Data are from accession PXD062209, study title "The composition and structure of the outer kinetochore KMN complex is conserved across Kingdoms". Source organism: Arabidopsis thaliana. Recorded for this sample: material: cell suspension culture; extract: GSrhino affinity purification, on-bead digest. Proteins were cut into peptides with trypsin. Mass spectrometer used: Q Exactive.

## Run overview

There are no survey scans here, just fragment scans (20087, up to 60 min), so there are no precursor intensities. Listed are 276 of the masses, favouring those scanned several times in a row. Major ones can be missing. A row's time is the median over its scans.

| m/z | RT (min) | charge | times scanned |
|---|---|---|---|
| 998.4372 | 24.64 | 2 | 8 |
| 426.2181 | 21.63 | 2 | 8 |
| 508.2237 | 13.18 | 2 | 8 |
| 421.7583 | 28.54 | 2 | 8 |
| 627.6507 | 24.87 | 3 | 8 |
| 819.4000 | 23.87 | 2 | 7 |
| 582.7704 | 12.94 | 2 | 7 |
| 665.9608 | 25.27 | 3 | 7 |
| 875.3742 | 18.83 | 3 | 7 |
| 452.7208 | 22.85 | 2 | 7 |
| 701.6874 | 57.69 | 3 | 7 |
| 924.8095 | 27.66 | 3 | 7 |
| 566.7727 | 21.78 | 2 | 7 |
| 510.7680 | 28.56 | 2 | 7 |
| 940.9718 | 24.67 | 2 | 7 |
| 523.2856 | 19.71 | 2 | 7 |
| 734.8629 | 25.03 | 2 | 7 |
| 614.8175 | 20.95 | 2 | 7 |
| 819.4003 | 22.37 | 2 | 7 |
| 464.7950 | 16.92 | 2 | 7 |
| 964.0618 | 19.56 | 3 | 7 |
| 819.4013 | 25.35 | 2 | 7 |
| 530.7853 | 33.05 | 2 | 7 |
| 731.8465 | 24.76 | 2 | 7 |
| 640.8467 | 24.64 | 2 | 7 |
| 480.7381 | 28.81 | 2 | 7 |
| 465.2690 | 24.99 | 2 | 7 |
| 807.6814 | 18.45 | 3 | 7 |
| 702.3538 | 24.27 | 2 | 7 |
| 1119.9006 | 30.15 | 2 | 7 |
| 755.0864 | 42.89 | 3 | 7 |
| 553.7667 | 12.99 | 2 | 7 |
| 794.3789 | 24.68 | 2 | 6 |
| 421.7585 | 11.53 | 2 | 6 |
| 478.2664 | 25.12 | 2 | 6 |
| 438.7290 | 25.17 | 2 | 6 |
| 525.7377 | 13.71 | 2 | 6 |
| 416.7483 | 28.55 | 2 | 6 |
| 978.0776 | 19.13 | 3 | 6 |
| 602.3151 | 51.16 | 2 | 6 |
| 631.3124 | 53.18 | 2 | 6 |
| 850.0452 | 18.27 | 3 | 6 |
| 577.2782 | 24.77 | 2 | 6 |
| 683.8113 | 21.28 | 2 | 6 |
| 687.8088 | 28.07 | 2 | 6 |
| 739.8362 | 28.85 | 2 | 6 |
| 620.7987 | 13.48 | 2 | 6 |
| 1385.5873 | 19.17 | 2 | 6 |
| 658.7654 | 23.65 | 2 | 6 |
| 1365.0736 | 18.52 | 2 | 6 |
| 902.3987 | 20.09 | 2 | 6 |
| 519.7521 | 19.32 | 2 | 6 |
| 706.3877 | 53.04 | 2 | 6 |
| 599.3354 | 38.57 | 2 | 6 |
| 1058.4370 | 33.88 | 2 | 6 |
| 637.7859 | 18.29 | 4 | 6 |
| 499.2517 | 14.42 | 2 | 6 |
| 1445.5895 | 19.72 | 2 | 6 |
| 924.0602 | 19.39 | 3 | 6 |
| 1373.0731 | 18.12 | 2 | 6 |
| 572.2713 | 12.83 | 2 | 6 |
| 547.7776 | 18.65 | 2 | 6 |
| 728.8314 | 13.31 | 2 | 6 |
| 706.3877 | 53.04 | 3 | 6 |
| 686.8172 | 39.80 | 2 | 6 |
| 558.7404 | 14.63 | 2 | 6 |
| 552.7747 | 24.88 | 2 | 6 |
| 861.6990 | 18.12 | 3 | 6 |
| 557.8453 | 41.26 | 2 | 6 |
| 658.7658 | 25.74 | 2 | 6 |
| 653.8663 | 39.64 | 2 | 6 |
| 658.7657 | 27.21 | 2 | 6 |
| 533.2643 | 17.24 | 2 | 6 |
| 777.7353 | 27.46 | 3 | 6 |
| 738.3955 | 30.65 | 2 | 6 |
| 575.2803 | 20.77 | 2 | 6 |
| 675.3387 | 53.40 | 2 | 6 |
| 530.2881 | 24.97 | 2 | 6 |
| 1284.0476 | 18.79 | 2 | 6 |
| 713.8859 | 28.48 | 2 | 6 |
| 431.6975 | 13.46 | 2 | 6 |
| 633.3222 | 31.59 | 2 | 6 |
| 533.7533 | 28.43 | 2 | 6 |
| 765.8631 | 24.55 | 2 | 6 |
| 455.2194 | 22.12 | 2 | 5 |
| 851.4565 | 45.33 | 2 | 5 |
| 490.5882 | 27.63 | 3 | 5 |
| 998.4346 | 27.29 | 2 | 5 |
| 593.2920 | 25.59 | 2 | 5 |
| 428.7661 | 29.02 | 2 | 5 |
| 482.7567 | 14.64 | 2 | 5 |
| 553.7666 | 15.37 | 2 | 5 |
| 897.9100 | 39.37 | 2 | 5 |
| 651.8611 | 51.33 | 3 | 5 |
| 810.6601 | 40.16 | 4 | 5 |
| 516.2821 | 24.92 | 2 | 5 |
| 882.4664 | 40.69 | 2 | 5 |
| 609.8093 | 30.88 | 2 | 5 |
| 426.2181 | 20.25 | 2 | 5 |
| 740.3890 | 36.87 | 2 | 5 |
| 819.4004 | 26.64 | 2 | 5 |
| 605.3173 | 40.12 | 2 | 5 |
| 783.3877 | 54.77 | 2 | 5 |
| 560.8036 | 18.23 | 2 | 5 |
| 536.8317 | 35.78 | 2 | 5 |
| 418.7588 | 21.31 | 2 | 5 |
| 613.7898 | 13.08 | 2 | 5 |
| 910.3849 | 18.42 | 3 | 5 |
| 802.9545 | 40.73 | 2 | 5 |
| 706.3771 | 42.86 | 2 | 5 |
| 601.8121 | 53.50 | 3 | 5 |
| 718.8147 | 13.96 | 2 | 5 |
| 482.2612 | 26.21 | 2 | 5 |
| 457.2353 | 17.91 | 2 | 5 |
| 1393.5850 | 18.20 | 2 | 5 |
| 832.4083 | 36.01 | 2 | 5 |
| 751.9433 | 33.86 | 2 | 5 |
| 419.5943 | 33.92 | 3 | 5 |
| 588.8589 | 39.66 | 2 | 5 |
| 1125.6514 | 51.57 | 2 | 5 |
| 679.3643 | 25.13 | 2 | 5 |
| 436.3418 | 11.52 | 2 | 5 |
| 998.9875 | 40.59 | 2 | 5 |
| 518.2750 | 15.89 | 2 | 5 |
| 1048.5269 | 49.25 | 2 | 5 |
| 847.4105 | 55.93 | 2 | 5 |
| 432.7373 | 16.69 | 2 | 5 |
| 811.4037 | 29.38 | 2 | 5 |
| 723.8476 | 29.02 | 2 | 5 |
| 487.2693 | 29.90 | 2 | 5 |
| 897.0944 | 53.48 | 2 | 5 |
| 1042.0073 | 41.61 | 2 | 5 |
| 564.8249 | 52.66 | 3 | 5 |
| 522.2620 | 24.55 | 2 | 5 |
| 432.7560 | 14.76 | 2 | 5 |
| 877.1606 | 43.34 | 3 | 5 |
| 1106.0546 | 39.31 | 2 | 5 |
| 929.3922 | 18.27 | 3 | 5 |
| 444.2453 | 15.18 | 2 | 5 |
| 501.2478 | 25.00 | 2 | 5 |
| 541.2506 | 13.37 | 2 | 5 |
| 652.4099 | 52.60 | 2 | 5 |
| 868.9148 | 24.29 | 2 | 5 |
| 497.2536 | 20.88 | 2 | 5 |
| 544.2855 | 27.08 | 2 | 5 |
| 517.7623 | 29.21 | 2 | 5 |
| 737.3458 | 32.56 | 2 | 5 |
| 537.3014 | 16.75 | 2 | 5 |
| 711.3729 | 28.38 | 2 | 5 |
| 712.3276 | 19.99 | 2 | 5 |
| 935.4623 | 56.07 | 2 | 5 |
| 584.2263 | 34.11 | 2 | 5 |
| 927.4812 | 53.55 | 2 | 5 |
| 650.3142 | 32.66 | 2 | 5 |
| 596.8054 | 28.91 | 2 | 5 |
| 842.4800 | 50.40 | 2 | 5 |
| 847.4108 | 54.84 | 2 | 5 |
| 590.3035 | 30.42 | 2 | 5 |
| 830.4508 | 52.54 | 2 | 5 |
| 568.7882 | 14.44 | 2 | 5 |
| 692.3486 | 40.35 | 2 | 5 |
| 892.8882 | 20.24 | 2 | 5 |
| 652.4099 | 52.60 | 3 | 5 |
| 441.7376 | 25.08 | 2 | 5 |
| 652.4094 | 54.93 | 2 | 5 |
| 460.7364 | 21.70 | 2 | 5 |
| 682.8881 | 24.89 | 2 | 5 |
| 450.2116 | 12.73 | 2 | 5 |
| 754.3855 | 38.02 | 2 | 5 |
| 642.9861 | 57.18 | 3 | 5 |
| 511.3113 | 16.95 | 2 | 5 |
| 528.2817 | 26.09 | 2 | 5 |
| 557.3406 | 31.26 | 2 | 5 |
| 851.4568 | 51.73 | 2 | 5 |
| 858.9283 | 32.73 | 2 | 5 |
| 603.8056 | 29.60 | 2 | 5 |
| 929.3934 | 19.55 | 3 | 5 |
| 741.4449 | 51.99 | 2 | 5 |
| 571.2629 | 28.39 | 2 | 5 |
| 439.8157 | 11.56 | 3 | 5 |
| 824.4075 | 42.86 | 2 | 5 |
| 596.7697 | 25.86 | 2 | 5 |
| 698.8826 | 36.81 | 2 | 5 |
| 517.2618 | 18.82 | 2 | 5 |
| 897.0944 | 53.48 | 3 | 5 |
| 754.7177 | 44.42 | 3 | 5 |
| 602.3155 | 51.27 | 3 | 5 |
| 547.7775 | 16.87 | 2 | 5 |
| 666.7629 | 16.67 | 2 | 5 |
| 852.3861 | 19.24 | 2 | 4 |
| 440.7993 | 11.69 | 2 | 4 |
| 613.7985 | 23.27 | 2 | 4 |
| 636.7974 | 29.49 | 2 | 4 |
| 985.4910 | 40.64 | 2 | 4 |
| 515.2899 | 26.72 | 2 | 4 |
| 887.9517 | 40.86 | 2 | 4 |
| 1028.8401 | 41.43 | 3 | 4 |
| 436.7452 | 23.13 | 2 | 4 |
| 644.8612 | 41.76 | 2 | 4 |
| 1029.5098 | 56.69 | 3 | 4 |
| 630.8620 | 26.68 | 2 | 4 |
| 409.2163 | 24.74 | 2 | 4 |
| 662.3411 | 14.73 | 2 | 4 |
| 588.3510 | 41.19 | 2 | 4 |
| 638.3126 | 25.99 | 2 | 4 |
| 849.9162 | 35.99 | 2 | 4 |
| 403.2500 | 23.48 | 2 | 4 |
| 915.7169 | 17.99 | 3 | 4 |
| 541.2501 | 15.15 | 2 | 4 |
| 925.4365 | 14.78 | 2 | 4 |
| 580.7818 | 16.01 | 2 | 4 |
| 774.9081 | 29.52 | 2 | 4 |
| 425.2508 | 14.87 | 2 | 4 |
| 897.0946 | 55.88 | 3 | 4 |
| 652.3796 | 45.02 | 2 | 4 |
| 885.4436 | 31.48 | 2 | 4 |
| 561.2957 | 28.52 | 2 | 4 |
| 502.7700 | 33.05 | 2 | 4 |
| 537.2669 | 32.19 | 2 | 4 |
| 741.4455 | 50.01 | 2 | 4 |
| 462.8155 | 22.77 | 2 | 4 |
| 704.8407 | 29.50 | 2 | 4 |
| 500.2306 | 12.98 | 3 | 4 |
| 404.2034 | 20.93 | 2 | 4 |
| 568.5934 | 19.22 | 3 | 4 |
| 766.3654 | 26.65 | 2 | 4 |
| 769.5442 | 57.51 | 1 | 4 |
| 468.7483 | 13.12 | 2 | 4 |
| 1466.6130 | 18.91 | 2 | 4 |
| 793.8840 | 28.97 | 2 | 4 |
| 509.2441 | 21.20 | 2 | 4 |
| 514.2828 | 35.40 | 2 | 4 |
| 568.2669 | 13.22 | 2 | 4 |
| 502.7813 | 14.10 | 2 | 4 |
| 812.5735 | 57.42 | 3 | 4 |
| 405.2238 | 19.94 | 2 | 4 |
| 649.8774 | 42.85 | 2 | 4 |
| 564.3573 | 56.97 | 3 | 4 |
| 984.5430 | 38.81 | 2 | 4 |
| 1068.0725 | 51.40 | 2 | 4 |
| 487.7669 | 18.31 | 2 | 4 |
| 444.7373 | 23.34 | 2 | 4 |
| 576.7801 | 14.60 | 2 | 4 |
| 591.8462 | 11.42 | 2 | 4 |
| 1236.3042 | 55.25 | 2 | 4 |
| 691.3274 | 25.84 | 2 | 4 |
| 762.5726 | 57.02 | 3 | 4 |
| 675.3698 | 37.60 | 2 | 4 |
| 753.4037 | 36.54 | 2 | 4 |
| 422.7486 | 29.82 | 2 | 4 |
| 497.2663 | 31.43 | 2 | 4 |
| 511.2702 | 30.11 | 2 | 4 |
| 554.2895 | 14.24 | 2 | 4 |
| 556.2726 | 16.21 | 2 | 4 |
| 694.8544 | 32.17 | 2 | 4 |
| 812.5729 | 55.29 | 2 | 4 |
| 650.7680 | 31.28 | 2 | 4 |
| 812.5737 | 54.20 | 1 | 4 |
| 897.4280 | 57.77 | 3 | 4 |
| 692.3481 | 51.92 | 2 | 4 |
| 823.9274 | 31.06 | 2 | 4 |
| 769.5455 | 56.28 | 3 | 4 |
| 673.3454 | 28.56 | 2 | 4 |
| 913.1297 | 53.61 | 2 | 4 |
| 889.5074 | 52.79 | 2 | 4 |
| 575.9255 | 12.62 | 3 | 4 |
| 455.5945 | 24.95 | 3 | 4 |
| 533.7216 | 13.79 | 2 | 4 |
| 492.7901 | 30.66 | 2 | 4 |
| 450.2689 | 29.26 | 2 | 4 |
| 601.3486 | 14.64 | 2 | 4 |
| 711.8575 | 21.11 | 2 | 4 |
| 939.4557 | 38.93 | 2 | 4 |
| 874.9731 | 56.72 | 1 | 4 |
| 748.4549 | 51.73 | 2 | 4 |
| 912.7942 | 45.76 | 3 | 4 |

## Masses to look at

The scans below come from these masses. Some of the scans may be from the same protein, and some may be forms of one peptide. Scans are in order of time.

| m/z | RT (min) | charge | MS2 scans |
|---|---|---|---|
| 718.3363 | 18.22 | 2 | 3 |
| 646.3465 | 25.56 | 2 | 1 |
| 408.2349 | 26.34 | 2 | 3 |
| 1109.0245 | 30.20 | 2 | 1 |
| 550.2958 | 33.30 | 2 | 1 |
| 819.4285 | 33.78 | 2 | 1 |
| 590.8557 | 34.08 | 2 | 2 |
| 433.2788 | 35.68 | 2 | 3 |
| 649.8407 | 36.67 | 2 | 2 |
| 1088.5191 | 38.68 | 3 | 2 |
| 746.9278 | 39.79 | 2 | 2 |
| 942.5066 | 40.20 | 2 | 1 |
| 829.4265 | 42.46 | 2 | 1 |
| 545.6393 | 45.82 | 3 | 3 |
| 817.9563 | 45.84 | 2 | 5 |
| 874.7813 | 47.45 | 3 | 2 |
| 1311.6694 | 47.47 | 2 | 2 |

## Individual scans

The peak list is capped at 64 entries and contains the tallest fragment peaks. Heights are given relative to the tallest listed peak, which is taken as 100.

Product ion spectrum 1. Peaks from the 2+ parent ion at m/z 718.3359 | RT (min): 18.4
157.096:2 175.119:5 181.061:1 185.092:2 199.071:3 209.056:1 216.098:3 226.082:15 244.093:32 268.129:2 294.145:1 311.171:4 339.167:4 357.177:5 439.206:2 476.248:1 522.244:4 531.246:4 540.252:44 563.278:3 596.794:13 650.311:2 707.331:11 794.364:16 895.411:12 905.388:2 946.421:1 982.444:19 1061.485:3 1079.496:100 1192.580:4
Peak labels: y1 (175.119), y4 (476.248), y5 (563.278), y6 (650.311), y7 (707.331), y8 (794.364), y9 (895.411), y10 (982.444), y11 (1079.496), y11 2+ (540.252), y12 (1192.580), y12 2+ (596.794), b2 (244.093), b3 (357.177), y9-H2O 2+ (439.206), y11-H2O (1061.485), y11-H2O 2+ (531.246), b2-H2O (226.082), b3-H2O (339.167), a2 (216.098), int(PS-CO) (157.096), int(PS) (185.092)
Candidate: ENLPSTSGSSSVDR
How sure: very strong, 99%
Protein: Knl1 C-terminal RWD domain-containing protein (C24_LOCUS7345, A0A5S9WX27)

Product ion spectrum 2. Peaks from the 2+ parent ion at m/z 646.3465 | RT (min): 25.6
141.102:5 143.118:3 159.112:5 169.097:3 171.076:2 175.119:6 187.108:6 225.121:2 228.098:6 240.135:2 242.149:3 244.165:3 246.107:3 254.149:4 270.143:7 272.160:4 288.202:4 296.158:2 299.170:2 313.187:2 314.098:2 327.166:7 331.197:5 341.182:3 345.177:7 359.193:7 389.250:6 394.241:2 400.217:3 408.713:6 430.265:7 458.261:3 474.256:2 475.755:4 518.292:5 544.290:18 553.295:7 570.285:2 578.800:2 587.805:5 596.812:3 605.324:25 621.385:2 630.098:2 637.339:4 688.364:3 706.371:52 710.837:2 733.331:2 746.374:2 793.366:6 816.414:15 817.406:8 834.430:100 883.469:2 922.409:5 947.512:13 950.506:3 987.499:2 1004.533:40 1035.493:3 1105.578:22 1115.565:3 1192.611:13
Peak labels: y1 (175.119), y2 (288.202), y3 (389.250), y4 (518.292), y5 (605.324), y6 (706.371), y7 (834.430), y8 (947.512), y8 2+ (474.256), y9 (1004.533), y10 (1105.578), y10 2+ (553.295), y11 (1192.611), y11 2+ (596.812), b2 (187.108), b4 (345.177), b5 (458.261), y6-H2O (688.364), y7-H2O (816.414), y7-NH3 (817.406), y7-H2O 2+ (408.713), y9-NH3 (987.499), y10-H2O 2+ (544.290), y11-H2O 2+ (587.805), b2-H2O (169.097), b3-H2O (270.143), b4-H2O (327.166), a2 (159.112), a5 (430.265), precursor-H2O 2+ (637.339), int(STG-H2O) (228.098), int(IQ) (242.149), int(STG) (246.107), int(TGI-H2O) (254.149), int(TGI) (272.160), int(GIQ) (299.170), int(STGI) (359.193), int(TGIQ) (400.217)
Candidate: VSTGIQTSETLR
How sure: very strong, 99%
Protein: Knl1 C-terminal RWD domain-containing protein (C24_LOCUS7345, A0A5S9WX27)

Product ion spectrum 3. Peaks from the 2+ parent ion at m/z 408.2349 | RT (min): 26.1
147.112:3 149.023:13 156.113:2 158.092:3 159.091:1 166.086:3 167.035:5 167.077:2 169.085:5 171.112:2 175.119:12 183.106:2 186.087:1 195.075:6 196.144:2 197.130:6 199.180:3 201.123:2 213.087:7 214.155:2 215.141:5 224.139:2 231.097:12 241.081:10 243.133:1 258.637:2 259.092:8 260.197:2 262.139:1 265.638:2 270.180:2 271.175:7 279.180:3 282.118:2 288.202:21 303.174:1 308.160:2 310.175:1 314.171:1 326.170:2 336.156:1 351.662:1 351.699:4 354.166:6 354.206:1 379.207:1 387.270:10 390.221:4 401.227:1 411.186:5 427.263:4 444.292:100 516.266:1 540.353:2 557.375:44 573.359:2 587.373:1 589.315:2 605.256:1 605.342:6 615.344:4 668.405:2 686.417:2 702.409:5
Peak labels: y1 (175.119), y2 (288.202), y3 (387.270), y4 (444.292), y5 (557.375), y6 (686.417), b2 (259.092), y1-NH3 (158.092), y2-NH3 (271.175), y4-NH3 (427.263), y5-NH3 (540.353), y6-H2O (668.405), b2-H2O (241.081), b3-H2O (354.166), b4-H2O (411.186), a2 (231.097), int(IG) (171.112), int(EI) (243.133), int(IGV) (270.180)
Candidate: EEIGVLR
How sure: very strong, 99%
Protein: Knl1 C-terminal RWD domain-containing protein (C24_LOCUS7345, A0A5S9WX27)

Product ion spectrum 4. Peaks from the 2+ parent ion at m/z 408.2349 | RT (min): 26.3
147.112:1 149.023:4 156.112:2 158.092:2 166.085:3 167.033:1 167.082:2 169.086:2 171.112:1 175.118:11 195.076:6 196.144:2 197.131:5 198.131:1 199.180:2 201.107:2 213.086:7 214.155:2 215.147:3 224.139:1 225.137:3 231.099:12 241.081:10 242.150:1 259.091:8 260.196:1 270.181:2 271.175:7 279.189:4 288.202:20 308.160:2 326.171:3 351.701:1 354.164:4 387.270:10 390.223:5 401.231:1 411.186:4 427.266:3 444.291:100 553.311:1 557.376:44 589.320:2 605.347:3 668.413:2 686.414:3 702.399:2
The same precursor as scan 3 and at about the same time. Recurring here: scan 3's b2, y1, y2, y3, y4, y5 and y6.
Peak labels: y1 (175.118), y2 (288.202), y3 (387.270), y4 (444.291), y5 (557.376), y5 2+ (279.189), y6 (686.414), b2 (259.091), y1-NH3 (158.092), y2-NH3 (271.175), y4-NH3 (427.266), y6-H2O (668.413), b2-H2O (241.081), b3-H2O (354.164), b4-H2O (411.186), a2 (231.099), int(IG) (171.112), int(IGV) (270.181)
Candidate: EEIGVLR
How sure: very strong, 99%
Protein: Knl1 C-terminal RWD domain-containing protein (C24_LOCUS7345, A0A5S9WX27)

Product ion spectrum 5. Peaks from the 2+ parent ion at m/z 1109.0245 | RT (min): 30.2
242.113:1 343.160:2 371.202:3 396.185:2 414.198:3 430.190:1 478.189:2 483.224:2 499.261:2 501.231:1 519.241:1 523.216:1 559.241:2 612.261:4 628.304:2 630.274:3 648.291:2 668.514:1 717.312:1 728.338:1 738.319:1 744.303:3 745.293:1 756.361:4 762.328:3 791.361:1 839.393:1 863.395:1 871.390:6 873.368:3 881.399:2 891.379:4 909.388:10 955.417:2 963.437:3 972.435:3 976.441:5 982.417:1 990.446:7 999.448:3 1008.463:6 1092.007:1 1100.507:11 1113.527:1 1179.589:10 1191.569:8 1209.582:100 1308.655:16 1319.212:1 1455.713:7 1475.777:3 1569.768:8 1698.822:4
Peak labels: y3 (371.202), y4 (499.261), y5 (628.304), y6 (756.361), y7 (871.390), y8 (999.448), y10 (1209.582), y11 (1308.655), y12 (1455.713), y13 (1569.768), y14 (1698.822), b6 (519.241), b7 (648.291), b8 (762.328), b9 (909.388), b10 (1008.463), y8-NH3 (982.417), y10-H2O (1191.569), b4-H2O (343.160), b5-H2O (414.198), b6-H2O (501.231), b7-H2O (630.274), b8-NH3 (745.293), b9-H2O (891.379), b10-H2O (990.446), a9 (881.399), precursor-NH3 2+ (1100.507), int(SENF) (478.189)
Candidate: ATTSASENFVPLQDQEQHSK
How sure: very strong, 99%
Protein: Knl1 C-terminal RWD domain-containing protein (C24_LOCUS7345, A0A5S9WX27)

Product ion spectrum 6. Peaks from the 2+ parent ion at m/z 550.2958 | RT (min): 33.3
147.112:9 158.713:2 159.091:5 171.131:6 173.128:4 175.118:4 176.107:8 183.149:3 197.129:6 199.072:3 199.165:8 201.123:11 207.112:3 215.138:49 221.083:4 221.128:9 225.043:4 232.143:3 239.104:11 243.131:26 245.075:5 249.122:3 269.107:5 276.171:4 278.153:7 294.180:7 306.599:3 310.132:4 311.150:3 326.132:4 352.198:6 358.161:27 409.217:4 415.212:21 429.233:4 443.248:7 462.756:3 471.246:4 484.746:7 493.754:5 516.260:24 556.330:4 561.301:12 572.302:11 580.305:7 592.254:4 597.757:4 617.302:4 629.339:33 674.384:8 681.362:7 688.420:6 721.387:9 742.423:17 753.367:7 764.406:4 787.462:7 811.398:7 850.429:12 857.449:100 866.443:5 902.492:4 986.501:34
Peak labels: y1 (147.112), y2 (278.153), y3 (415.212), y4 (516.260), y5 (629.339), y6 (742.423), y7 (857.449), y7 2+ (429.233), y8 (986.501), y8 2+ (493.754), b2 (243.131), b3 (358.161), b4 (471.246), y8-H2O 2+ (484.746), a2 (215.138), a4 (443.248), int(ED) (245.075), int(HM) (269.107), int(LTH) (352.198)
Candidate: LEDILTHMK
How sure: very strong, 99%
Protein: Knl1 C-terminal RWD domain-containing protein (C24_LOCUS7345, A0A5S9WX27)

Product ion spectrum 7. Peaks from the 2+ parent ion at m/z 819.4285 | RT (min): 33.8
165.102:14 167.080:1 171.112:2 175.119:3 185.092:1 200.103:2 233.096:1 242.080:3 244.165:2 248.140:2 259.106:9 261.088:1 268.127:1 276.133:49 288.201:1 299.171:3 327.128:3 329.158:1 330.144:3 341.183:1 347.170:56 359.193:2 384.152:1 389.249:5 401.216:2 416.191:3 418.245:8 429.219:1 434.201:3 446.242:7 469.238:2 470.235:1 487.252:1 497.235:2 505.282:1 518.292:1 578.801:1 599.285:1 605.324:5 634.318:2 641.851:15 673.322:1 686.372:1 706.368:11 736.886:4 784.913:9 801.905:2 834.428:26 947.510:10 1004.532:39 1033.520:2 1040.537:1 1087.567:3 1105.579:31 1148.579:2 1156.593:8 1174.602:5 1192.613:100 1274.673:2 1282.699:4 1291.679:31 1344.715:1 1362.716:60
Compared with scan 2, the neutral mass is about 346.16 Da heavier. Shared peaks include scan 2's y4, y5, y6, y7, y8, y9, y10 and y11.
Peak labels: y1 (175.119), y2 (288.201), y3 (389.249), y4 (518.292), y5 (605.324), y6 (706.368), y7 (834.428), y8 (947.510), y9 (1004.532), y10 (1105.579), y11 (1192.613), y12 (1291.679), y13 (1362.716), b2 (276.133), b3 (347.170), b4 (446.242), b6 (634.318), b10 (1033.520), y10-H2O (1087.567), y11-H2O (1174.602), y13-H2O (1344.715), y14-H2O 2+ (736.886), b2-NH3 (259.106), b3-H2O (329.158), b3-NH3 (330.144), b7-H2O (673.322), a2 (248.140), a4 (418.245), int(AV) (171.112), int(QA) (200.103), int(QAV) (299.171), int(AVST) (359.193)
Candidate: FQAVSTGIQTSETLR
How sure: very strong, 99%
Protein: Knl1 C-terminal RWD domain-containing protein (C24_LOCUS7345, A0A5S9WX27)

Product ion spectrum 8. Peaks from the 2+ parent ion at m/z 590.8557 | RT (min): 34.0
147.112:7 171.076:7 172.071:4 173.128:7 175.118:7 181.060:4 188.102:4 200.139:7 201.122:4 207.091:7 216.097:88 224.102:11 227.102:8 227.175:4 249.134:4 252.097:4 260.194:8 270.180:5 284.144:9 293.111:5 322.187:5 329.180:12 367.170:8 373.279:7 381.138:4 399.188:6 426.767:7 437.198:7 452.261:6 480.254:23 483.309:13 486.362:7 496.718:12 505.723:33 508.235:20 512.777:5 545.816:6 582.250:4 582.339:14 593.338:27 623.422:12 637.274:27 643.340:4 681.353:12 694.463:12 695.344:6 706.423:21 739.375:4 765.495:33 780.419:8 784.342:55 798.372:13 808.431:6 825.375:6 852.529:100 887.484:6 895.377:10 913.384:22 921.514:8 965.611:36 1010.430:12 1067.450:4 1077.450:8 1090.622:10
Peak labels: y1 (147.112), y2 (260.194), y3 (373.279), y4 (486.362), y5 (623.422), y6 (694.463), y7 (765.495), y8 (852.529), y8 2+ (426.767), y9 (965.611), y9 2+ (483.309), b2 (216.097), b3 (329.180), b7 (695.344), b8 (808.431), b9 (921.514), b4-NH3 (399.188), a2 (188.102), precursor-NH3 2+ (582.339), int(IS-CO) (173.128), int(IS) (201.122), int(IL) (227.175), int(AHI) (322.187), int(SAAH) (367.170)
Candidate: TNISAAHILLK
How sure: very strong, 99%
Protein: Knl1 C-terminal RWD domain-containing protein (C24_LOCUS7345, A0A5S9WX27)

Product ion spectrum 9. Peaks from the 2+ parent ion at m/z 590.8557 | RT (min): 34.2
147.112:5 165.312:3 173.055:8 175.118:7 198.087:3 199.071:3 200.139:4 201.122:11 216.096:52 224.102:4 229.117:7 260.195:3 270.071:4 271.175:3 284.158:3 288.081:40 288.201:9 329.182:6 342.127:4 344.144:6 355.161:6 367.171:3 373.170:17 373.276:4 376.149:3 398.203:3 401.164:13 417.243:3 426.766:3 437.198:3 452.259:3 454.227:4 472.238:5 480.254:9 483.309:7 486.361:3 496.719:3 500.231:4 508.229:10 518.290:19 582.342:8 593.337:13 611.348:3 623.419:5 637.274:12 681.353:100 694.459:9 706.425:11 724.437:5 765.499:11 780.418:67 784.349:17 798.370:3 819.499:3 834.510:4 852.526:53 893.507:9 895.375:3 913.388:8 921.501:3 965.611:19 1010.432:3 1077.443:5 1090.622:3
Same precursor as scan 8 and at about the same time. The peaks in common include that scan's y4, y5, y6, y7, y8, y8 2+, y9 and y9 2+.
Peak labels: y1 (147.112), y2 (260.195), y3 (373.276), y4 (486.361), y5 (623.419), y6 (694.459), y7 (765.499), y8 (852.526), y8 2+ (426.766), y9 (965.611), y9 2+ (483.309), b2 (216.096), b3 (329.182), b9 (921.501), y8-H2O (834.510), b2-H2O (198.087), b2-NH3 (199.071), b4-H2O (398.203), b9-H2O 2+ (452.259), precursor-NH3 2+ (582.342), int(SAAH) (367.171)
Candidate: TNISAAHILLK
How sure: very strong, 99%
Protein: Knl1 C-terminal RWD domain-containing protein (C24_LOCUS7345, A0A5S9WX27)

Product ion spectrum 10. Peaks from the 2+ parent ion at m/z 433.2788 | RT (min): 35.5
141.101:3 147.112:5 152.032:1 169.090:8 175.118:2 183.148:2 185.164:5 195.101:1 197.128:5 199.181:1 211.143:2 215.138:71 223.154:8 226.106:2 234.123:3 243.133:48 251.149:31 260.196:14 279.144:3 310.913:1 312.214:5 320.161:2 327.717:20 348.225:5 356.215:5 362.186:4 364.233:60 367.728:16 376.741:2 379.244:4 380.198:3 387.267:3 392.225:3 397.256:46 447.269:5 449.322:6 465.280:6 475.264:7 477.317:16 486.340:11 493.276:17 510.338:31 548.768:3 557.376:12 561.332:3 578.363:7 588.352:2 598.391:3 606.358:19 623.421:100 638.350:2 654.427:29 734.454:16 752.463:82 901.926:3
Peak labels: y1 (147.112), y2 (260.196), y3 (397.256), y4 (510.338), y5 (623.421), y5 2+ (312.214), y6 (752.463), b2 (243.133), b3 (356.215), b5 (606.358), y3-H2O (379.244), y6-H2O (734.454), y6-H2O 2+ (367.728), b5-H2O (588.352), a2 (215.138), a5 (578.363), int(LH-CO) (223.154), int(LH) (251.149), int(LLH) (364.233), int(LLHL) (477.317), int(ELLH) (493.276)
Candidate: LELLHLK
How sure: very strong, 99%
Protein: Knl1 C-terminal RWD domain-containing protein (C24_LOCUS7345, A0A5S9WX27)
Likely interfering peptide: VLPAVIVR, charge 2, m/z 433.79; its peaks: y1 (175.118), y3 (387.267), y4 (486.340), y5 (557.376), y6 (654.427)

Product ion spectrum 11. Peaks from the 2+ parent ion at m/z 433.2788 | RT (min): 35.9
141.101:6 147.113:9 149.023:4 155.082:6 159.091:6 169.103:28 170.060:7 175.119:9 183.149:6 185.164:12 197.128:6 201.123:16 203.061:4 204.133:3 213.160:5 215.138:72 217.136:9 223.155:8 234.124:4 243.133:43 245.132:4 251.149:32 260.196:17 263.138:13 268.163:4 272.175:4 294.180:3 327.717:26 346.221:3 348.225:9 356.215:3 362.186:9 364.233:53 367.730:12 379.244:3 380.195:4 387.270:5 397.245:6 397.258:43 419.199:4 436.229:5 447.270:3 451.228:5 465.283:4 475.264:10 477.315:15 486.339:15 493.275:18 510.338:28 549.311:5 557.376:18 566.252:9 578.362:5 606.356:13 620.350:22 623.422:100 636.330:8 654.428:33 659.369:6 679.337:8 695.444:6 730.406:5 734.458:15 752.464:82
The same precursor as scan 10 and at about the same time. The peaks in common include that scan's b3, b5, y1, y2, y3, y4, y5 and y6.
Peak labels: y1 (147.113), y2 (260.196), y3 (397.258), y4 (510.338), y5 (623.422), y6 (752.464), b2 (243.133), b3 (356.215), b5 (606.356), y3-H2O (379.244), y6-H2O (734.458), y6-H2O 2+ (367.730), a2 (215.138), a5 (578.362), int(LH-CO) (223.155), int(LH) (251.149), int(LLH) (364.233), int(LLHL) (477.315), int(ELLH) (493.275)
Candidate: LELLHLK
How sure: very strong, 99%
Protein: Knl1 C-terminal RWD domain-containing protein (C24_LOCUS7345, A0A5S9WX27)

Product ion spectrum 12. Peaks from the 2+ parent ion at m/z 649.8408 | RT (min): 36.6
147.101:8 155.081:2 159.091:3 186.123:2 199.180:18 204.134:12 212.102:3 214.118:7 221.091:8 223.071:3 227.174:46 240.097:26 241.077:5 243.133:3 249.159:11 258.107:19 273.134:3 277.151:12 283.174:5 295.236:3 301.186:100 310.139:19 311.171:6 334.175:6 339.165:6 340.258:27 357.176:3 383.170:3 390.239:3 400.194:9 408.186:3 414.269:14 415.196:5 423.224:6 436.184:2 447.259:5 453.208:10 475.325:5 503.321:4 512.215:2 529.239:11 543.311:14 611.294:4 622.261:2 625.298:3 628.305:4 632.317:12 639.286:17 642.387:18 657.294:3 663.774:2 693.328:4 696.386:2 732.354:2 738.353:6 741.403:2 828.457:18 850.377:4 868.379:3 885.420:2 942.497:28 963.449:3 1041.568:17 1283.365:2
Peak labels: y2 (204.134), y3 (301.186), y4 (414.269), y5 (543.311), y7 (828.457), y8 (942.497), y9 (1041.568), b2 (258.107), b3 (357.176), b5 (657.294), y2-H2O (186.123), y3-H2O (283.174), b2-H2O (240.097), b3-H2O (339.165), b4-H2O (453.208), b5-H2O (639.286), b6-H2O (738.353), b7-NH3 (868.379), int(PG) (155.081), int(VN) (214.118), int(EI) (243.133), int(VNW) (400.194), int(WVE) (415.196), int(NWVE) (529.239), imm W (159.091)
Candidate: EQVNWVEIPGK
How sure: very strong, 99%
Protein: Knl1 C-terminal RWD domain-containing protein (C24_LOCUS7345, A0A5S9WX27)

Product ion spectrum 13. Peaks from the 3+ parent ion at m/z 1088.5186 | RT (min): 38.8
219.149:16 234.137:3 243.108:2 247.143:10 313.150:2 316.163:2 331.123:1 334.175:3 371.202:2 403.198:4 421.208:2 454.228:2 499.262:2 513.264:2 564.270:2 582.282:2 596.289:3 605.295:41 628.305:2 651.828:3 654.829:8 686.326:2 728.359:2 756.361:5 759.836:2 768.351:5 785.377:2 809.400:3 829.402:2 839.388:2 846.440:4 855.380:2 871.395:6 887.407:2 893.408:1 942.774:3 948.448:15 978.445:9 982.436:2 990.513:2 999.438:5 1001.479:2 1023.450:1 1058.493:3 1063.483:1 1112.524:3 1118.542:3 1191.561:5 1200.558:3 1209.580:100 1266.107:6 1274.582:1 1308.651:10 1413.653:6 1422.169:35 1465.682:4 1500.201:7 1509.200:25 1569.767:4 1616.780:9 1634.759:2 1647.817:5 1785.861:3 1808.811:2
Compared with scan 5, the neutral mass is about 1046.50 Da heavier. Shared peaks include that scan's y4, y5, y6, y7, y8, y10, y11 and y13. Shifted by that mass: that scan's b8 to 1808.811 (b18 here).
Peak labels: y3 (371.202), y4 (499.262), y5 (628.305), y6 (756.361), y7 (871.395), y8 (999.438), y9 (1112.524), y10 (1209.580), y10 2+ (605.295), y11 (1308.651), y11 2+ (654.829), y12 2+ (728.359), y13 (1569.767), y13 2+ (785.377), y15 (1785.861), y15 2+ (893.408), y23 2+ (1266.107), y26 2+ (1422.169), y27 2+ (1465.682), y28 2+ (1509.200), b2 (247.143), b3 (334.175), b4 (421.208), b8 (846.440), b11 (1118.542), b18 (1808.811), y8-NH3 (982.436), y10-H2O (1191.561), y10-H2O 2+ (596.289), y22-H2O 2+ (1200.558), y26-NH3 2+ (1413.653), y28-H2O 2+ (1500.201), b3-H2O (316.163), b4-H2O (403.198), b8-NH3 (829.402), a2 (219.149), int(PTN) (313.150), int(SEN) (331.123), int(PLQD) (454.228), int(PTNLS) (513.264), int(PLQDQ) (582.282)
Candidate: FVSSPTNLSNATTSASENFVPLQDQEQHSK
How sure: very strong, 99%
Protein: Knl1 C-terminal RWD domain-containing protein (C24_LOCUS7345, A0A5S9WX27)

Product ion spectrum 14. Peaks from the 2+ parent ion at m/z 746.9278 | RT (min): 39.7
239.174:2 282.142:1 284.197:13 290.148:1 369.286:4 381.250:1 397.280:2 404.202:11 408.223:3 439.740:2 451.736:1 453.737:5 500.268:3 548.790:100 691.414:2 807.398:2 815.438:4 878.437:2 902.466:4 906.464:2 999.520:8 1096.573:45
Peak labels: y8 (815.438), y8 2+ (408.223), y9 (902.466), y9 2+ (451.736), y10 (999.520), y10 2+ (500.268), y11 (1096.573), y11 2+ (548.790), b3 (284.197), b4 (397.280), a4 (369.286), int(PPS) (282.142), int(GLIP) (381.250)
Candidate: LGLIPPSPGSALSQR
How sure: strong, 90%
Protein: Knl1 C-terminal RWD domain-containing protein (C24_LOCUS7345, A0A5S9WX27)

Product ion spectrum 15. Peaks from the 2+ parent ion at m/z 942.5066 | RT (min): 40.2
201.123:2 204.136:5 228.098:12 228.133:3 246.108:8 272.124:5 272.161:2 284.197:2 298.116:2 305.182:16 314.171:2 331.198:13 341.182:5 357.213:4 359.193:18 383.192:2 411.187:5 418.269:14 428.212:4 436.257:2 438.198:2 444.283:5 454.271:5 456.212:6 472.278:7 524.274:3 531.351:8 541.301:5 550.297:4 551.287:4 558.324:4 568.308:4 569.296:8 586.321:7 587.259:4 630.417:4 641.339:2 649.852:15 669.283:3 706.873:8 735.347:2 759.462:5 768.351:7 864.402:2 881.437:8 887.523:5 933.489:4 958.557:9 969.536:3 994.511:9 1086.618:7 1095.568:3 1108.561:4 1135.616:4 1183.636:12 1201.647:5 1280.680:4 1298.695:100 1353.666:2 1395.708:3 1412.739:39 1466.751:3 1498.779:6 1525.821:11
Peak labels: y2 (204.136), y3 (305.182), y4 (418.269), y5 (531.351), y6 (630.417), y7 (759.462), y8 (887.523), y9 (958.557), y10 (1086.618), y11 (1201.647), y12 (1298.695), y12 2+ (649.852), y13 (1412.739), y13 2+ (706.873), y14 (1525.821), b3 (246.108), b4 (359.193), b5 (472.278), b6 (586.321), b13 (1353.666), b14 (1466.751), y11-H2O (1183.636), y12-H2O (1280.680), y12-NH3 2+ (641.339), y13-NH3 (1395.708), b3-H2O (228.098), b4-H2O (341.182), b5-H2O (454.271), b6-H2O (568.308), b6-NH3 (569.296), a4 (331.198), a5 (444.283), a6 (558.324), int(LN) (228.133), int(TGL) (272.161), int(GLL) (284.197), int(AQEV) (428.212), int(PDQAQE) (669.283)
Candidate: STGLLNPDQAQEVIITGK
How sure: very strong, 99%
Protein: Knl1 C-terminal RWD domain-containing protein (C24_LOCUS7345, A0A5S9WX27)

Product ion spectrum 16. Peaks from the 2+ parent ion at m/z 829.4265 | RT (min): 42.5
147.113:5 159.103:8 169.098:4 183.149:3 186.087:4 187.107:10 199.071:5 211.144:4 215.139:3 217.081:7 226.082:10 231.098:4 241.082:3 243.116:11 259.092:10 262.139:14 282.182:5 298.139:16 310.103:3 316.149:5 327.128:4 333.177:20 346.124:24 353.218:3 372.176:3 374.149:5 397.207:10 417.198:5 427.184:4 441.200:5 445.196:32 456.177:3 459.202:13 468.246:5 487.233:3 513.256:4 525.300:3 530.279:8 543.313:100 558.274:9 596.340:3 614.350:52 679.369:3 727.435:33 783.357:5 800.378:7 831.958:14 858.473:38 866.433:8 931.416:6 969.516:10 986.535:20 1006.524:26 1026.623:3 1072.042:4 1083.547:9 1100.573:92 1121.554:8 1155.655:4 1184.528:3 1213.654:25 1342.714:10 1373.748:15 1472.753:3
Peak labels: y1 (147.113), y2 (262.139), y3 (333.177), y5 (543.313), y6 (614.350), y7 (727.435), y8 (858.473), y9 (986.535), y10 (1100.573), y11 (1213.654), b2 (187.107), b3 (316.149), b4 (445.196), b5 (558.274), b7 (800.378), b8 (931.416), y5-H2O (525.300), y6-H2O (596.340), y10-NH3 (1083.547), b2-H2O (169.098), b3-H2O (298.139), b4-H2O (427.184), b7-NH3 (783.357), a4 (417.198), a5 (530.279), int(PL-CO) (183.149), int(SE-H2O) (199.071), int(PL) (211.144), int(SE) (217.081), int(EE-CO) (231.098), int(EE-H2O) (241.082), int(EE) (259.092), int(LAP) (282.182), int(SEE) (346.124), int(APLA) (353.218), int(EEI) (372.176), int(NQM) (374.149), int(PLAD) (397.207), int(INQM) (487.233)
Candidate: VSEEINQMLAPLADK
How sure: very strong, 99%
Protein: Knl1 C-terminal RWD domain-containing protein (C24_LOCUS7345, A0A5S9WX27)

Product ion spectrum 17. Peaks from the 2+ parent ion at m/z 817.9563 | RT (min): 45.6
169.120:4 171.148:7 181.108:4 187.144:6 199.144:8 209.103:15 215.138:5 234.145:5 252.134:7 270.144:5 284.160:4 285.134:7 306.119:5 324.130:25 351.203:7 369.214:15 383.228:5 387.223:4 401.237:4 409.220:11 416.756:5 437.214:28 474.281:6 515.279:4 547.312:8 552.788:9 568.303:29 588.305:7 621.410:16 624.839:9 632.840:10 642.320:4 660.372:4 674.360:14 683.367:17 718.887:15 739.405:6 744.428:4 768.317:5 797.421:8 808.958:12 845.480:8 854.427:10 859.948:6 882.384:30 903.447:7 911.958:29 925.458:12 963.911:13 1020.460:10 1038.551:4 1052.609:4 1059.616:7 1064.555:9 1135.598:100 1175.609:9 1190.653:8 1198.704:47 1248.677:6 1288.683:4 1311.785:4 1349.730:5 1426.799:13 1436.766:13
Peak labels: y2 (234.145), y11 (1198.704), y12 (1311.785), b2 (209.103), b3 (324.130), b4 (437.214), b10 2+ (552.788), b11 (1175.609), b11 2+ (588.305), b12 (1288.683), b3-H2O (306.119), a2 (181.108), a4 (409.220), precursor-H2O 2+ (808.958)
Candidate: HADIPITNLEALLSK
How sure: very strong, 99%
Protein: Knl1 C-terminal RWD domain-containing protein (C24_LOCUS7345, A0A5S9WX27)

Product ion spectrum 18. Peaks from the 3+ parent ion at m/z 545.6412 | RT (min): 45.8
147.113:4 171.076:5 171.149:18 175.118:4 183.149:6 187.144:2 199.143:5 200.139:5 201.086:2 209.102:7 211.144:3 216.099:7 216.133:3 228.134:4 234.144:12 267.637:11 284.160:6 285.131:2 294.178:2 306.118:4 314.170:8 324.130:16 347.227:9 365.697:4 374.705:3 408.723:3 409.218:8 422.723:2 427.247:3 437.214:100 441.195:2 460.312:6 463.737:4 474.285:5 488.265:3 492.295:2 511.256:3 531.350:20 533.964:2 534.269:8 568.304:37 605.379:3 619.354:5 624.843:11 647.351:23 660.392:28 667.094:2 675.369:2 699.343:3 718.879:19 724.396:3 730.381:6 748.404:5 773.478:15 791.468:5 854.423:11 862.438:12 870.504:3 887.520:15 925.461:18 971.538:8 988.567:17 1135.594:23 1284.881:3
The same neutral mass as scan 17, in a different charge state and at about the same time. Recurring here: that scan's b2, b3, b4 and y2.
Peak labels: y1 (147.113), y2 (234.144), y3 (347.227), y4 (460.312), y5 (531.350), y6 (660.392), y7 (773.478), y8 (887.520), y9 (988.567), b2 (209.102), b3 (324.130), b4 (437.214), b5 (534.269), b5 2+ (267.637), b6 (647.351), b7 (748.404), b7 2+ (374.705), b8 (862.438), b9 2+ (488.265), y2-H2O (216.133), y9-NH3 (971.538), b3-H2O (306.118), b7-H2O (730.381), b7-H2O 2+ (365.697), b8-H2O 2+ (422.723), a4 (409.218), a6 (619.354), int(IP-CO) (183.149), int(NL-CO) (200.139), int(EA) (201.086), int(IP) (211.144), int(TN) (216.099), int(NL) (228.134), int(LEA) (314.170)
Candidate: HADIPITNLEALLSK
How sure: very strong, 99%
Protein: Knl1 C-terminal RWD domain-containing protein (C24_LOCUS7345, A0A5S9WX27)

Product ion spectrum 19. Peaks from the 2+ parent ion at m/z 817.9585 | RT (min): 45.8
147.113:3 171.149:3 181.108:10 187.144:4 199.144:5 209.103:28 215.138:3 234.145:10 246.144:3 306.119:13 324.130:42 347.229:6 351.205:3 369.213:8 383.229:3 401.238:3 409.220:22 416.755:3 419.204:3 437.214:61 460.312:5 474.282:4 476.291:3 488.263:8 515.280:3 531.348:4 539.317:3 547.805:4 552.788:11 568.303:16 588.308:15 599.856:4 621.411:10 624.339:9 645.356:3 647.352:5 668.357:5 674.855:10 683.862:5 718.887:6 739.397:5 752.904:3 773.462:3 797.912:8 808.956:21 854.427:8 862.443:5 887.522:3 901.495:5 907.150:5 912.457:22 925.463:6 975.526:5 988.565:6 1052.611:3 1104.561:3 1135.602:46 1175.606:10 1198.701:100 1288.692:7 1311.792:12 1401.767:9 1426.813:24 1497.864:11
Same neutral mass as scan 18, in a different charge state and at about the same time. Shared peaks include scan 18's b9 2+, y1, y2, y3, y4, y5, y8 and y9.
Peak labels: y1 (147.113), y2 (234.145), y3 (347.229), y4 (460.312), y5 (531.348), y8 (887.522), y9 (988.565), y11 (1198.701), y11 2+ (599.856), y12 (1311.792), y13 (1426.813), y14 (1497.864), b2 (209.103), b3 (324.130), b4 (437.214), b6 (647.352), b8 (862.443), b9 (975.526), b9 2+ (488.263), b10 (1104.561), b10 2+ (552.788), b11 (1175.606), b11 2+ (588.308), b12 (1288.692), b13 (1401.767), b3-H2O (306.119), b4-H2O (419.204), a2 (181.108), a4 (409.220), precursor-H2O 2+ (808.956), int(IT-CO) (187.144), int(IT) (215.138), int(PITNL) (539.317), int(PITNLE) (668.357)
Candidate: HADIPITNLEALLSK
How sure: very strong, 99%
Protein: Knl1 C-terminal RWD domain-containing protein (C24_LOCUS7345, A0A5S9WX27)

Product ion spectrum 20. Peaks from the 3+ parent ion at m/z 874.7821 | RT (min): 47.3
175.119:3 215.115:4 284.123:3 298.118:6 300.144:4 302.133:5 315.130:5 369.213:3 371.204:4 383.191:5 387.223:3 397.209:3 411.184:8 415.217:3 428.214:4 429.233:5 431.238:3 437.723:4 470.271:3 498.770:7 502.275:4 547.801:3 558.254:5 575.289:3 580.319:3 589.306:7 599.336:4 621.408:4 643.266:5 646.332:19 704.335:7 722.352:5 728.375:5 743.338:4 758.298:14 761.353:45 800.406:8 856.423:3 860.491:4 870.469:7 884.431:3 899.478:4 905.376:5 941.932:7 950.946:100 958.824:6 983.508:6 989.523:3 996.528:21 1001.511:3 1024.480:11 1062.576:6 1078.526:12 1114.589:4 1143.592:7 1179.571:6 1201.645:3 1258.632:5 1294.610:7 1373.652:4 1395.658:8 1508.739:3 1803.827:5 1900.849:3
Peak labels: y1 (175.119), y3 (431.238), y4 (502.275), y5 (589.306), y6 (646.332), y7 (761.353), y8 2+ (437.723), y10 (1078.526), y11 (1179.571), y12 (1294.610), y13 (1395.658), y14 (1508.739), b3 (302.133), b4 (415.217), b6 (599.336), b7 (728.375), b10 (1001.511), b11 (1114.589), y7-H2O (743.338), y8-H2O (856.423), b3-H2O (284.123), b4-H2O (397.209), b9-H2O (884.431), b10-H2O (983.508), a4 (387.223), int(DSLL) (429.233)
Candidate: VDSLLAESSVLLTDTGFLN[+0.9840]GSAQQR
How sure: very strong, 99%
Protein: Knl1 C-terminal RWD domain-containing protein (C24_LOCUS7345, A0A5S9WX27)

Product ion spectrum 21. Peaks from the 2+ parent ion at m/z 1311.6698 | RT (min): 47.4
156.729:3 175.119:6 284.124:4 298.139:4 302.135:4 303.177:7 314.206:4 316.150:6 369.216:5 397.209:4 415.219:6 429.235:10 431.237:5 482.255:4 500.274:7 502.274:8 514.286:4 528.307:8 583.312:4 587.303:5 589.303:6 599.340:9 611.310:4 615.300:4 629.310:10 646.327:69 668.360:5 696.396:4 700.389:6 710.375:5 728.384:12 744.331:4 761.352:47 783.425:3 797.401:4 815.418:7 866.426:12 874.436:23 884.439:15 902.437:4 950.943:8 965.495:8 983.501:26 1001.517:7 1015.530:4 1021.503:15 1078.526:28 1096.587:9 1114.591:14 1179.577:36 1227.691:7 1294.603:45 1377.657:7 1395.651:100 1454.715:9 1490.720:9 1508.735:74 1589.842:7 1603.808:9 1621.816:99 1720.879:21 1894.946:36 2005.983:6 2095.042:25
The same neutral mass as scan 20, at another charge and at about the same time. Shared peaks include scan 20's y5, y6, y7, y10, y11, y12, y13 and y14.
Peak labels: y1 (175.119), y2 (303.177), y3 (431.237), y4 (502.274), y5 (589.303), y6 (646.327), y7 (761.352), y8 (874.436), y9 (1021.503), y10 (1078.526), y11 (1179.577), y12 (1294.603), y13 (1395.651), y14 (1508.735), y15 (1621.816), y16 (1720.879), y18 (1894.946), y20 (2095.042), b3 (302.135), b4 (415.219), b5 (528.307), b6 (599.340), b7 (728.384), b8 (815.418), b9 (902.437), b10 (1001.517), b11 (1114.591), b12 (1227.691), y7-NH3 (744.331), y14-H2O (1490.720), y15-H2O (1603.808), y19-H2O (2005.983), b3-H2O (284.124), b4-H2O (397.209), b7-H2O (710.375), b8-H2O (797.401), b9-H2O (884.439), b10-H2O (983.501), b11-H2O (1096.587), a7 (700.389), int(DSL-H2O) (298.139), int(SLL) (314.206), int(DSL) (316.150), int(DSLL) (429.235)
Candidate: VDSLLAESSVLLTDTGFLN[+0.9840]GSAQQR
How sure: very strong, 99%
Protein: Knl1 C-terminal RWD domain-containing protein (C24_LOCUS7345, A0A5S9WX27)

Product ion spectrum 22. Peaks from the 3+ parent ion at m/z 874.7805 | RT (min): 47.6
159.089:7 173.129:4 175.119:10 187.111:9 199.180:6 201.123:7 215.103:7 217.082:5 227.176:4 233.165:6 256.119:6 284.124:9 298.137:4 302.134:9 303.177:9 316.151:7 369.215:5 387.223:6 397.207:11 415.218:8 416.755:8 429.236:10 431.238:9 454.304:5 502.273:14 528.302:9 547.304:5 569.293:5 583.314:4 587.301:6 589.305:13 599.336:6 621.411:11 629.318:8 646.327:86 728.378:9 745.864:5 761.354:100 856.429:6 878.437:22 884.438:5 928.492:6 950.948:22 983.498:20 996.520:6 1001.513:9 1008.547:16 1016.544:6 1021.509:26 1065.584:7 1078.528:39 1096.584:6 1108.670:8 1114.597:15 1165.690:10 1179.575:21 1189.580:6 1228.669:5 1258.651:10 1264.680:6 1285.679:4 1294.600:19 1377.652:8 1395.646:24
The same precursor as scan 20 and at about the same time. The peaks in common include scan 20's y4, y5, y6, y7, y10, y11, y12 and y13.
Peak labels: y1 (175.119), y2 (303.177), y3 (431.238), y4 (502.273), y5 (589.305), y6 (646.327), y7 (761.354), y9 (1021.509), y10 (1078.528), y11 (1179.575), y12 (1294.600), y13 (1395.646), b2 (215.103), b3 (302.134), b4 (415.218), b5 (528.302), b6 (599.336), b7 (728.378), b10 (1001.513), b11 (1114.597), y8-H2O (856.429), y14-H2O 2+ (745.864), b3-H2O (284.124), b4-H2O (397.207), b9-H2O (884.438), b10-H2O (983.498), b11-H2O (1096.584), a4 (387.223), int(SL-CO) (173.129), int(LL-CO) (199.180), int(SL) (201.123), int(ES) (217.082), int(LL) (227.176), int(DSL-H2O) (298.137), int(DSL) (316.151), int(DSLL) (429.236)
Candidate: VDSLLAESSVLLTDTGFLN[+0.9840]GSAQQR
How sure: very strong, 99%
Protein: Knl1 C-terminal RWD domain-containing protein (C24_LOCUS7345, A0A5S9WX27)

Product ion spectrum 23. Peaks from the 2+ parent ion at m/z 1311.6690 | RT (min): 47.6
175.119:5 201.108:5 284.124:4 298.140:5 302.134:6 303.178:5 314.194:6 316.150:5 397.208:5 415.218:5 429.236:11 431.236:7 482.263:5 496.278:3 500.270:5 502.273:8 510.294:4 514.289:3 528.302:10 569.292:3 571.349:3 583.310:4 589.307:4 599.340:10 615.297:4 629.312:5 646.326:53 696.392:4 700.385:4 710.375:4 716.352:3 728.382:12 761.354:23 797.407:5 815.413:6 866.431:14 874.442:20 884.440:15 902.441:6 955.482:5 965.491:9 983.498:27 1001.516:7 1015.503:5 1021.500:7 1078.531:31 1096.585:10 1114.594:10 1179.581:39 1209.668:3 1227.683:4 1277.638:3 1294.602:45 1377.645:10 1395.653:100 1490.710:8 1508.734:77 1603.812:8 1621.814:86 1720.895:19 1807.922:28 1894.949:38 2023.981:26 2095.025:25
Same neutral mass as scan 20, at another charge and at about the same time. The peaks in common include that scan's y5, y6, y7, y10, y11, y12, y13 and y14.
Peak labels: y1 (175.119), y2 (303.178), y3 (431.236), y4 (502.273), y5 (589.307), y6 (646.326), y7 (761.354), y8 (874.442), y9 (1021.500), y10 (1078.531), y11 (1179.581), y12 (1294.602), y13 (1395.653), y14 (1508.734), y15 (1621.814), y16 (1720.895), y17 (1807.922), y18 (1894.949), y19 (2023.981), y20 (2095.025), b3 (302.134), b4 (415.218), b5 (528.302), b6 (599.340), b7 (728.382), b8 (815.413), b9 (902.441), b10 (1001.516), b11 (1114.594), b12 (1227.683), y13-H2O (1377.645), y14-H2O (1490.710), y15-H2O (1603.812), b3-H2O (284.124), b4-H2O (397.208), b5-H2O (510.294), b7-H2O (710.375), b8-H2O (797.407), b9-H2O (884.440), b10-H2O (983.498), b11-H2O (1096.585), b12-H2O (1209.668), a6 (571.349), a7 (700.385), int(DSL-H2O) (298.140), int(DSL) (316.150), int(DSLL) (429.236)
Candidate: VDSLLAESSVLLTDTGFLN[+0.9840]GSAQQR
How sure: very strong, 99%
Protein: Knl1 C-terminal RWD domain-containing protein (C24_LOCUS7345, A0A5S9WX27)

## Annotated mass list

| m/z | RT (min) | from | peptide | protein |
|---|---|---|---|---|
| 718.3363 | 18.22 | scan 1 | ENLPSTSGSSSVDR | Knl1 C-terminal RWD domain-containing protein (A0A5S9WX27) |
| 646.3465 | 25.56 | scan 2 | VSTGIQTSETLR | Knl1 C-terminal RWD domain-containing protein (A0A5S9WX27) |
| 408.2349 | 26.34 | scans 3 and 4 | EEIGVLR | Knl1 C-terminal RWD domain-containing protein (A0A5S9WX27) |
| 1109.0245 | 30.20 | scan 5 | ATTSASENFVPLQDQEQHSK | Knl1 C-terminal RWD domain-containing protein (A0A5S9WX27) |
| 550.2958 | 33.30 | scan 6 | LEDILTHMK | Knl1 C-terminal RWD domain-containing protein (A0A5S9WX27) |
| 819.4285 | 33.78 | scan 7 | FQAVSTGIQTSETLR | Knl1 C-terminal RWD domain-containing protein (A0A5S9WX27) |
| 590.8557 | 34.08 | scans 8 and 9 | TNISAAHILLK | Knl1 C-terminal RWD domain-containing protein (A0A5S9WX27) |
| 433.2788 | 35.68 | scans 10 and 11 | LELLHLK | Knl1 C-terminal RWD domain-containing protein (A0A5S9WX27) |
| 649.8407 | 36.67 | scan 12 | EQVNWVEIPGK | Knl1 C-terminal RWD domain-containing protein (A0A5S9WX27) |
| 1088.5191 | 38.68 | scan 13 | FVSSPTNLSNATTSASENFVPLQDQEQHSK | Knl1 C-terminal RWD domain-containing protein (A0A5S9WX27) |
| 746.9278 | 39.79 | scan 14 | LGLIPPSPGSALSQR | Knl1 C-terminal RWD domain-containing protein (A0A5S9WX27) |
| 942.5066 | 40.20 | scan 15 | STGLLNPDQAQEVIITGK | Knl1 C-terminal RWD domain-containing protein (A0A5S9WX27) |
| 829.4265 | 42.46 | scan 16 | VSEEINQMLAPLADK | Knl1 C-terminal RWD domain-containing protein (A0A5S9WX27) |
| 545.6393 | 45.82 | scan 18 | HADIPITNLEALLSK | Knl1 C-terminal RWD domain-containing protein (A0A5S9WX27) |
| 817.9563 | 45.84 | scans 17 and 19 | HADIPITNLEALLSK | Knl1 C-terminal RWD domain-containing protein (A0A5S9WX27) |
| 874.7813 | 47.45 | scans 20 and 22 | VDSLLAESSVLLTDTGFLN[+0.9840]GSAQQR | Knl1 C-terminal RWD domain-containing protein (A0A5S9WX27) |
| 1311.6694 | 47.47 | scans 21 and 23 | VDSLLAESSVLLTDTGFLN[+0.9840]GSAQQR | Knl1 C-terminal RWD domain-containing protein (A0A5S9WX27) |

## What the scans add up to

- Scans 1, 2, 3, 4, 5, 6, 7, 8, 9, 10, 11, 12, 13, 14, 15, 16, 17, 18, 19, 20, 21, 22 and 23: 15 peptides of Knl1 C-terminal RWD domain-containing protein (C24_LOCUS7345, A0A5S9WX27). These scans cover residues 364-378, 400-406, 409-423, 604-633, 662-686, 699-709, 734-747, 808-833, 842-850, 896-902, 910-924 and 938-955 of its 1227 residues.